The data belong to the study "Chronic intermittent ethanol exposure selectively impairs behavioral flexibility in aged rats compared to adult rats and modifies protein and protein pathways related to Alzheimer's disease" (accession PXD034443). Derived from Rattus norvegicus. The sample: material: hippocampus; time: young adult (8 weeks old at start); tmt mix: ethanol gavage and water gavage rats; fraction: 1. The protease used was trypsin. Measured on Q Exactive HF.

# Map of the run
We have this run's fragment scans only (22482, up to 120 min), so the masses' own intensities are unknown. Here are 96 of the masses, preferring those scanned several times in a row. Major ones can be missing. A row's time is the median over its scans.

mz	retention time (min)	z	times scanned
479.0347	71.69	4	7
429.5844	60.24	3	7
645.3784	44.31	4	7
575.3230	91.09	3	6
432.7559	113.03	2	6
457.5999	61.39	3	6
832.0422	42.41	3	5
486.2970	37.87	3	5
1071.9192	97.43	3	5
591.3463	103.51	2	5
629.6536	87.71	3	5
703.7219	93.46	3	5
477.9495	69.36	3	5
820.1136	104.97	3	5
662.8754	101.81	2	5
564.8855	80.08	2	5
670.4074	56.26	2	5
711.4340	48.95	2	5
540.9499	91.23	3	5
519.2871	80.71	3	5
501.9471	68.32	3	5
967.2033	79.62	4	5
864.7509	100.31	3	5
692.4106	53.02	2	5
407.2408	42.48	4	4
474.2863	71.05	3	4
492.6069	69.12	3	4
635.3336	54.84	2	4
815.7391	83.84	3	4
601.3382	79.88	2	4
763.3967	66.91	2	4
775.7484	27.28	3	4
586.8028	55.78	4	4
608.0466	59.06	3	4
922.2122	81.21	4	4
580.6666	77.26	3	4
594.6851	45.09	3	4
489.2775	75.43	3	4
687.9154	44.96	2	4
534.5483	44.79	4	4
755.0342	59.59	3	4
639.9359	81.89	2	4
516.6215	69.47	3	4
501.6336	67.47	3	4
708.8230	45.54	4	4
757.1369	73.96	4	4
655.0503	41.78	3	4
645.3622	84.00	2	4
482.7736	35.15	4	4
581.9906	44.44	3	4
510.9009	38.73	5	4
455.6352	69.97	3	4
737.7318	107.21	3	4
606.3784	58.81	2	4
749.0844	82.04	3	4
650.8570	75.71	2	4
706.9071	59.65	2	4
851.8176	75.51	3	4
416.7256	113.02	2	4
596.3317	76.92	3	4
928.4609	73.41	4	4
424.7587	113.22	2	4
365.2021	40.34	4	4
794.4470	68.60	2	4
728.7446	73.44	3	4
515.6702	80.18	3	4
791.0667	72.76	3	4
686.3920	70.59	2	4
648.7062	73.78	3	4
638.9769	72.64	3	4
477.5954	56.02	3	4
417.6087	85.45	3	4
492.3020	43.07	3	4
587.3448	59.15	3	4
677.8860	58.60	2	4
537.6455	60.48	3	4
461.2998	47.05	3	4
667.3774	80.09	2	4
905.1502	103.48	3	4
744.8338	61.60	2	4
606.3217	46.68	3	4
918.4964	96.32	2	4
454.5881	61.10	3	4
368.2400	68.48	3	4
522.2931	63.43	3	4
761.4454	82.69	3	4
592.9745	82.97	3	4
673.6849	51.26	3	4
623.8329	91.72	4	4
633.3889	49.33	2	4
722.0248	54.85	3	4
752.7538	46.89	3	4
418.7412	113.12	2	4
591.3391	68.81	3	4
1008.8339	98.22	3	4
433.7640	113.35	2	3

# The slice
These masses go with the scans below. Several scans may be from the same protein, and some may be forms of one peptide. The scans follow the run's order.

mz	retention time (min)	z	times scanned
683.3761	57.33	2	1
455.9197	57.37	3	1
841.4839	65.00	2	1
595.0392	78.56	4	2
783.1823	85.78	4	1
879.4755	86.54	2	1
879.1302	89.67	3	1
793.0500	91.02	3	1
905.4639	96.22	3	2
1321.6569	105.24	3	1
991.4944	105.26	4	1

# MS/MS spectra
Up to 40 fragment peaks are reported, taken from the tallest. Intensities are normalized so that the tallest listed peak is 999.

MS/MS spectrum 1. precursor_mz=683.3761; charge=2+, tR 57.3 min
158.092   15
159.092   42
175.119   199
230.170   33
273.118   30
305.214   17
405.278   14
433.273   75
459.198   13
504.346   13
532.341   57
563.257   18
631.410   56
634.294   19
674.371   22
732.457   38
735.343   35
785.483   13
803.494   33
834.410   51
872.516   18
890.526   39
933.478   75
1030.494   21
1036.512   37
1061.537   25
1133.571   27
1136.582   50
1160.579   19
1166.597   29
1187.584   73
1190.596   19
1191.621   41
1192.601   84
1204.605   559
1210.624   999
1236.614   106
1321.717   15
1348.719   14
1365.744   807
Annotated peaks: 175.12 [y1] | 563.26 [y4] | 634.29 [y5] | 735.34 [y6] | 834.41 [y7] | 933.48 [y8] | 433.27 [b1] | 532.34 [b2] | 631.41 [b3] | 732.46 [b4] | 803.49 [b5] | 890.53 [b6] | 1191.62 [b8] | 158.09 [y1-NH3] | 273.12 [y2-NH3] | 459.20 [y3-NH3] | 785.48 [b5-H2O] | 872.52 [b6-H2O] | 405.28 [a1] | 504.35 [a2] | 674.37 [prec-H2O(2+)] | 1365.74 [prec] | 159.09 [Imm-W] | 305.21 [cleaved tag]
Potential peptides:
1) [+304.2071]-QVVTASWDR (0.99)
From: WD repeat-containing protein 37 (Wdr37, A0ABK0LE87)

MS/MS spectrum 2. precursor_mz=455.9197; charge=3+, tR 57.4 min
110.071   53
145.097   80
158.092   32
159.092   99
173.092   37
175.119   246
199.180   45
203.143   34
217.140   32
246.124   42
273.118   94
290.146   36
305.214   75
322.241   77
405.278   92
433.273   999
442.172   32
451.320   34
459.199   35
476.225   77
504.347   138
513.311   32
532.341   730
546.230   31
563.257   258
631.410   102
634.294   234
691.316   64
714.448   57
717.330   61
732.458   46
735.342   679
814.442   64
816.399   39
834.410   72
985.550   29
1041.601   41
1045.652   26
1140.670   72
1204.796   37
Same neutral mass as scan 1, at another charge and at about the same time. Recurring here: scan 1's b2, b3, b4, y1, y4, y5, y6 and y7.
Annotated peaks: 175.12 [y1] | 290.15 [y2] | 476.23 [y3] | 563.26 [y4] | 634.29 [y5] | 735.34 [y6] | 834.41 [y7] | 433.27 [b1] | 532.34 [b2] | 631.41 [b3] | 732.46 [b4] | 158.09 [y1-NH3] | 273.12 [y2-NH3] | 459.20 [y3-NH3] | 546.23 [y4-NH3] | 717.33 [y6-H2O] | 816.40 [y7-H2O] | 714.45 [b4-H2O] | 405.28 [a1] | 504.35 [a2] | 145.10 [internal-TA-CO] | 173.09 [internal-TA] | 159.09 [Imm-W] | 305.21 [cleaved tag]
Potential peptides:
1) [+304.2071]-QVVTASWDR (0.99)
From: WD repeat-containing protein 37 (Wdr37, A0ABK0LE87)

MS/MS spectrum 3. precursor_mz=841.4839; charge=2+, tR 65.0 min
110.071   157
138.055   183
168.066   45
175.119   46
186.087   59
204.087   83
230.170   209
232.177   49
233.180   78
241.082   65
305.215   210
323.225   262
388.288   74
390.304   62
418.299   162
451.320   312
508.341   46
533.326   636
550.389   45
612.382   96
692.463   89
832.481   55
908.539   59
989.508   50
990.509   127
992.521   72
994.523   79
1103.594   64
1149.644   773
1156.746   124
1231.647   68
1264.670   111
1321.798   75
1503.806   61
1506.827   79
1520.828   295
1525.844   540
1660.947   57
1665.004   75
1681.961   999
Annotated peaks: 451.32 [y1] | 692.46 [y3] | 908.54 [y5] | 1149.64 [y8] | 1264.67 [y9] | 418.30 [b1] | 533.33 [b2] | 990.51 [b7] | 1103.59 [b8] | 1231.65 [b9] | 390.30 [a1] | 832.48 [prec-H2O(2+)] | 1681.96 [prec] | 305.22 [cleaved tag]
Potential peptides:
1) [+304.2071]-LDPGSSELQK[+304.2071] (0.99)
From: Fatty acid synthase (Fasn, P12785)

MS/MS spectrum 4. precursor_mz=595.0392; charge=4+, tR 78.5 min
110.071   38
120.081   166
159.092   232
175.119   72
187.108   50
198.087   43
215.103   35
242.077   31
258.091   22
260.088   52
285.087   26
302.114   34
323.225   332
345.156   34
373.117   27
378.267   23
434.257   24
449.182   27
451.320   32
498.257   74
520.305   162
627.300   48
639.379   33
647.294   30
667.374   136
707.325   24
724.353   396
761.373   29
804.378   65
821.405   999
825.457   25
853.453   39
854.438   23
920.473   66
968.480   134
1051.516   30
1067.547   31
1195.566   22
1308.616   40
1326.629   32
Annotated peaks: 175.12 [y1] | 498.26 [y3] | 627.30 [y4] | 724.35 [y5] | 821.41 [y6] | 920.47 [y7] | 1051.52 [y8] | 1195.57 [y10] | 520.31 [b2] | 667.37 [b3] | 853.45 [b4] | 968.48 [b5] | 1067.55 [b6] | 1326.63 [b9] | 707.33 [y5-NH3] | 804.38 [y6-NH3] | 647.29 [y11-NH3(2+)] | 1308.62 [b9-H2O] | 639.38 [a3] | 825.46 [a4] | 187.11 [internal-DV-CO] | 215.10 [internal-DV] | 242.08 [internal-DGS-H2O] | 260.09 [internal-DGS] | 302.11 [internal-WD] | 449.18 [internal-FWD] | 110.07 [Imm-H] | 120.08 [Imm-F] | 159.09 [Imm-W]
Potential peptides:
1) [+304.2071]-NTFWDVDGSMVPPEWHR (0.99)
From: NADH dehydrogenase [ubiquinone] 1 alpha subcomplex subunit 12 (Ndufa12, F1LXA0)

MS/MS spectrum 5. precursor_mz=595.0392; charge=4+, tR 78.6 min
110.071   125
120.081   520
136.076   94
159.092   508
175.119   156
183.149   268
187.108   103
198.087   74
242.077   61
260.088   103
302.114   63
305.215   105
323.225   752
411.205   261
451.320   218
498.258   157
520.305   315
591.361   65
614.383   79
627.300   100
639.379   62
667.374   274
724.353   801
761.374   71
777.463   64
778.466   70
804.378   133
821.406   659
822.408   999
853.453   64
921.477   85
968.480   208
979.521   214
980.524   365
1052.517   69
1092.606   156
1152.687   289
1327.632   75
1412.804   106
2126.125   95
Same precursor as scan 4 and at about the same time. The peaks in common include that scan's b3, b4, b5, y1, y3, y4, y5 and y6.
Annotated peaks: 175.12 [y1] | 498.26 [y3] | 627.30 [y4] | 724.35 [y5] | 821.41 [y6] | 411.21 [y6(2+)] | 520.31 [b2] | 667.37 [b3] | 853.45 [b4] | 968.48 [b5] | 804.38 [y6-NH3] | 639.38 [a3] | 242.08 [internal-DGS-H2O] | 260.09 [internal-DGS] | 302.11 [internal-WD] | 110.07 [Imm-H] | 120.08 [Imm-F] | 159.09 [Imm-W] | 305.22 [cleaved tag]
Potential peptides:
1) [+304.2071]-NTFWDVDGSMVPPEWHR (0.99)
From: NADH dehydrogenase [ubiquinone] 1 alpha subcomplex subunit 12 (Ndufa12, F1LXA0)

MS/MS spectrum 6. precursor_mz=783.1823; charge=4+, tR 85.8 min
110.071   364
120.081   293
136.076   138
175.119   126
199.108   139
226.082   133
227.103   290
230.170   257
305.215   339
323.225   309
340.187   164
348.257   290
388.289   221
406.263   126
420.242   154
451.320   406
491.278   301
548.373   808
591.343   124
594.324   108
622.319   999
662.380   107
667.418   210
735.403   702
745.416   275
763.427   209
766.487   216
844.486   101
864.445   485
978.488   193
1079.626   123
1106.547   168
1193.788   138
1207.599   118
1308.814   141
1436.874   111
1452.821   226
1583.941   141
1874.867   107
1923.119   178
Annotated peaks: 451.32 [y1] | 548.37 [y2] | 1193.79 [y5] | 1308.81 [y6] | 1436.87 [y7] | 1583.94 [y8] | 1923.12 [y11] | 420.24 [b1] | 491.28 [b2] | 622.32 [b3] | 735.40 [b4] | 864.45 [b5] | 978.49 [b6] | 1106.55 [b7] | 1207.60 [b8] | 594.32 [a3] | 199.11 [internal-TP] | 227.10 [internal-PE] | 340.19 [internal-PEL] | 120.08 [Imm-F] | 305.22 [cleaved tag]
Potential peptides:
1) [+304.2071]-DAMLENQTPELFQDVNK[+304.2071]PK[+304.2071] (0.99)
From: Fatty acid synthase (Fasn, P12785)

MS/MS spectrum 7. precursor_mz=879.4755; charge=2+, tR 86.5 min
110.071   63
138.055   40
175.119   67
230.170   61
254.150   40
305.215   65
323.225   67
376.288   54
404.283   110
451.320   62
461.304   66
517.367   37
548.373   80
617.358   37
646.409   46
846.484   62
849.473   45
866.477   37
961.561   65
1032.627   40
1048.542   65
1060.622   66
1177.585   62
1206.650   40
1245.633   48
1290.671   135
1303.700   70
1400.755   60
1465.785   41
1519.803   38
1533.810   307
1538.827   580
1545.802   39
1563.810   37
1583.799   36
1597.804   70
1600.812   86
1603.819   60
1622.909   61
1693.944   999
Annotated peaks: 175.12 [y1] | 404.28 [b1] | 517.37 [b2] | 646.41 [b3] | 961.56 [b6] | 1060.62 [b7] | 846.48 [y7-CH4SO] | 1048.54 [y9-CH4SO] | 1177.59 [y10-CH4SO] | 1290.67 [y11-CH4SO] | 1303.70 [b9-H2O] | 376.29 [a1] | 1032.63 [a7] | 305.22 [cleaved tag]
Potential peptides:
1) [+304.2071]-VLESDLVM[+15.9949]NVYR (0.90)
From: Fatty acid synthase (Fasn, P12785)
Likely interfering peptide: [+304.2071]-SPGAFDM[+15.9949]SGVGGSLAESVGSPPPAATPTPTPPTR/4 at m/z 879.19, with 617.36 [b4] | 866.48 [y8] | 1206.65 [y12] | 1400.76 [y14]

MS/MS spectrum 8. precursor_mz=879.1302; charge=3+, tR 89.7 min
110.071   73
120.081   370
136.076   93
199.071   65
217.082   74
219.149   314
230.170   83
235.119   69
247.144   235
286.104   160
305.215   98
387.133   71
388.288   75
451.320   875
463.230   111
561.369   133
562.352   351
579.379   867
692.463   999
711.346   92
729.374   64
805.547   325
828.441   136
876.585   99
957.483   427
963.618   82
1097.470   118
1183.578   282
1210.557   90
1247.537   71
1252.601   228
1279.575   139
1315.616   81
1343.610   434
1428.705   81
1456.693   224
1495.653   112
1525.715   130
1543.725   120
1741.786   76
Annotated peaks: 451.32 [y1] | 579.38 [y2] | 692.46 [y3] | 805.55 [y4] | 876.59 [y5] | 963.62 [y6] | 247.14 [b2] | 729.37 [b6] | 828.44 [b7] | 957.48 [b8] | 1183.58 [b10] | 1343.61 [b11] | 1456.69 [b12] | 1543.73 [b13] | 561.37 [y2-H2O] | 562.35 [y2-NH3] | 1525.72 [b13-H2O] | 1741.79 [b15-H2O] | 219.15 [a2] | 1315.62 [a11] | 1428.71 [a12] | 199.07 [internal-SE-H2O] | 217.08 [internal-SE] | 235.12 [internal-PH] | 387.13 [internal-PEC[+57.0215]] | 463.23 [internal-PHVE] | 110.07 [Imm-H] | 120.08 [Imm-F] | 305.22 [cleaved tag]
Potential peptides:
1) FVFTPHVEPEC[+57.0215]LSESAILQK[+304.2071] (0.99)
From: Fatty acid synthase (Fasn, P12785)

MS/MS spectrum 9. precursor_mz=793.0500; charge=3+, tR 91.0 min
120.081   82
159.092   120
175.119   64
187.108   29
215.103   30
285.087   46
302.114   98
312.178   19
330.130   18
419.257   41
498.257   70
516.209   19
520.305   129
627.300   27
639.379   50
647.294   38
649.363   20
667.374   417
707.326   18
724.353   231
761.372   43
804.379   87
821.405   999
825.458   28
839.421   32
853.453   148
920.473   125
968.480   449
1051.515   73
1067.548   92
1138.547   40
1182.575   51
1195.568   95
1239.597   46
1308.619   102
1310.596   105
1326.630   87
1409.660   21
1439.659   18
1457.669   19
Same neutral mass as scan 4, in a different charge state, but 12 min later. The peaks in common include that scan's y1, y3, y4, y5, y6, y7, y8 and y10.
Annotated peaks: 175.12 [y1] | 312.18 [y2] | 498.26 [y3] | 627.30 [y4] | 724.35 [y5] | 821.41 [y6] | 920.47 [y7] | 1051.52 [y8] | 1138.55 [y9] | 1195.57 [y10] | 1310.60 [y11] | 1409.66 [y12] | 419.26 [b1] | 520.31 [b2] | 667.37 [b3] | 853.45 [b4] | 968.48 [b5] | 1067.55 [b6] | 1182.58 [b7] | 1239.60 [b8] | 1326.63 [b9] | 1457.67 [b10] | 707.33 [y5-NH3] | 804.38 [y6-NH3] | 647.29 [y11-NH3(2+)] | 649.36 [b3-H2O] | 1308.62 [b9-H2O] | 1439.66 [b10-H2O] | 639.38 [a3] | 825.46 [a4] | 187.11 [internal-DV-CO] | 215.10 [internal-DV] | 302.11 [internal-WD] | 330.13 [internal-DVD] | 516.21 [internal-WDVD] | 120.08 [Imm-F] | 159.09 [Imm-W]
Potential peptides:
1) [+304.2071]-NTFWDVDGSMVPPEWHR (0.99)
From: NADH dehydrogenase [ubiquinone] 1 alpha subcomplex subunit 12 (Ndufa12, F1LXA0)

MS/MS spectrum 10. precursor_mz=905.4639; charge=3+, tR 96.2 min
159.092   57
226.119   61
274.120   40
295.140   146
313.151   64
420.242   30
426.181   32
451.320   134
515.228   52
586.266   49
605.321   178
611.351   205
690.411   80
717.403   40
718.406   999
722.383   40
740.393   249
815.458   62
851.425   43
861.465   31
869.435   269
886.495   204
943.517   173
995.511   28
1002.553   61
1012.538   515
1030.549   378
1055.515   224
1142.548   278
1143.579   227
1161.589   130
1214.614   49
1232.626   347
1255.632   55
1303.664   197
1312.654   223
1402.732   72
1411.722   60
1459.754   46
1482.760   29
Annotated peaks: 451.32 [y1] | 611.35 [y2] | 740.39 [y3] | 869.44 [y4] | 1055.52 [y5] | 1142.55 [y6] | 1255.63 [y7] | 1312.65 [y8] | 1411.72 [y9] | 1482.76 [y10] | 420.24 [b1] | 605.32 [b3] | 718.41 [b4] | 815.46 [b5] | 886.50 [b6] | 943.52 [b7] | 1030.55 [b8] | 1161.59 [b9] | 1232.63 [b10] | 1303.66 [b11] | 1402.73 [b12] | 1459.75 [b13] | 722.38 [y3-H2O] | 851.43 [y4-H2O] | 1012.54 [b8-H2O] | 1143.58 [b9-H2O] | 1214.61 [b10-H2O] | 690.41 [a4] | 1002.55 [a8] | 226.12 [internal-PAG] | 274.12 [internal-SW] | 313.15 [internal-PAGS] | 515.23 [internal-PAGSMA] | 159.09 [Imm-W]
Potential peptides:
1) [+304.2071]-DANLPAGSMAAVGLSWEEC[+57.0215]K[+304.2071] (0.99)
From: Fatty acid synthase (Fasn, P12785)

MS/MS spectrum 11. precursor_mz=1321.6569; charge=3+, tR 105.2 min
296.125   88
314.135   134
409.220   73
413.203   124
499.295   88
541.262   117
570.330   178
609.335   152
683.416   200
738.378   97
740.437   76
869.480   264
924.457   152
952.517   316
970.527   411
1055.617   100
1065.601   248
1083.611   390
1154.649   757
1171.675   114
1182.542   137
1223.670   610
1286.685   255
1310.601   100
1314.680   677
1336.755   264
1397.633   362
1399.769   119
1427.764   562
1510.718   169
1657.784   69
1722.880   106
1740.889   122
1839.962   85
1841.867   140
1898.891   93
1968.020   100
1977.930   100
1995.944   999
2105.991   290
Annotated peaks: 409.22 [y3] | 609.34 [y5] | 738.38 [y6] | 924.46 [y7] | 1182.54 [y9] | 1310.60 [y10] | 1397.63 [y11] | 1510.72 [y12] | 1657.78 [y13] | 1841.87 [y15] | 1898.89 [y16] | 1995.94 [y17] | 499.30 [b2] | 570.33 [b3] | 683.42 [b4] | 740.44 [b5] | 869.48 [b6] | 970.53 [b7] | 1083.61 [b8] | 1154.65 [b9] | 1314.68 [b10] | 1427.76 [b11] | 1740.89 [b14] | 1839.96 [b15] | 1968.02 [b16] | 1977.93 [y17-H2O] | 2105.99 [y18-H2O] | 952.52 [b7-H2O] | 1065.60 [b8-H2O] | 1722.88 [b14-H2O] | 1055.62 [a8] | 1286.69 [a10] | 1399.77 [a11] | 296.13 [internal-PSE-H2O] | 314.14 [internal-PSE] | 413.20 [internal-PSEV] | 541.26 [internal-PSEVQ]
Potential peptides:
1) [+304.2071]-GHALGETLAC[+57.0215]LPSEVQPGPSFLSQEEWESLFSR (0.99)
From: Fatty acid synthase (Fasn, P12785)

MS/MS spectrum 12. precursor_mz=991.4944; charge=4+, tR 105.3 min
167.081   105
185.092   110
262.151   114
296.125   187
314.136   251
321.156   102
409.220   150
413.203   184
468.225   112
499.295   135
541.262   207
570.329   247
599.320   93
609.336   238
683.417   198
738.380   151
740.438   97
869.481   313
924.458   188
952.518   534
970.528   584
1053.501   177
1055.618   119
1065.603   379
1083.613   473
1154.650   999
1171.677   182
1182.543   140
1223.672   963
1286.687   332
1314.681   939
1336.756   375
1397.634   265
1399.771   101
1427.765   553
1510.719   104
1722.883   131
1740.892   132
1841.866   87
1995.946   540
Same neutral mass as scan 11, in a different charge state and at about the same time. The peaks in common include that scan's y5, y6, y7, y9, y11, y12, y15 and y17.
Annotated peaks: 262.15 [y2] | 409.22 [y3] | 609.34 [y5] | 738.38 [y6] | 924.46 [y7] | 1053.50 [y8] | 1182.54 [y9] | 1397.63 [y11] | 1510.72 [y12] | 1841.87 [y15] | 1995.95 [y17] | 499.30 [b2] | 570.33 [b3] | 683.42 [b4] | 740.44 [b5] | 869.48 [b6] | 970.53 [b7] | 1083.61 [b8] | 1154.65 [b9] | 1314.68 [b10] | 1427.77 [b11] | 1740.89 [b14] | 952.52 [b7-H2O] | 1065.60 [b8-H2O] | 1722.88 [b14-H2O] | 1055.62 [a8] | 1286.69 [a10] | 1399.77 [a11] | 167.08 [internal-PS-H2O] | 185.09 [internal-PS] | 296.13 [internal-PSE-H2O] | 314.14 [internal-PSE] | 413.20 [internal-PSEV] | 541.26 [internal-PSEVQ] | 599.32 [internal-PGPSFL]
Potential peptides:
1) [+304.2071]-GHALGETLAC[+57.0215]LPSEVQPGPSFLSQEEWESLFSR (0.99)
From: Fatty acid synthase (Fasn, P12785)

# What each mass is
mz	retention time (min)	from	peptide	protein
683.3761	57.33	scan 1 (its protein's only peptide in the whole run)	[+304.2071]-QVVTASWDR	Wdr37 (rests on one peptide)
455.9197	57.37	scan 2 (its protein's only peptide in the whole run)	[+304.2071]-QVVTASWDR	Wdr37 (rests on one peptide)
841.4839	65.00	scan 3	[+304.2071]-LDPGSSELQK[+304.2071]	Fasn
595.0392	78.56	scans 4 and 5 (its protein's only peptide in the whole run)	[+304.2071]-NTFWDVDGSMVPPEWHR	Ndufa12 (rests on one peptide)
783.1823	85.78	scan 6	[+304.2071]-DAMLENQTPELFQDVNK[+304.2071]PK[+304.2071]	Fasn
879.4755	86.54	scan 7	[+304.2071]-VLESDLVM[+15.9949]NVYR	Fasn
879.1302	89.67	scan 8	FVFTPHVEPEC[+57.0215]LSESAILQK[+304.2071]	Fasn
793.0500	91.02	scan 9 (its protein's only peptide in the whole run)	[+304.2071]-NTFWDVDGSMVPPEWHR	Ndufa12 (rests on one peptide)
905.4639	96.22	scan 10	[+304.2071]-DANLPAGSMAAVGLSWEEC[+57.0215]K[+304.2071]	Fasn
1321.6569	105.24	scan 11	[+304.2071]-GHALGETLAC[+57.0215]LPSEVQPGPSFLSQEEWESLFSR	Fasn
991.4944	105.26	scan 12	[+304.2071]-GHALGETLAC[+57.0215]LPSEVQPGPSFLSQEEWESLFSR	Fasn

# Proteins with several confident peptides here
- Scans 3, 6, 7, 8, 10, 11 and 12: 6 peptides of Fatty acid synthase (Fasn, P12785). These scans cover residues 612-631, 1118-1137, 1345-1377, 1479-1500 and 1971-1989 of its 2505 residues.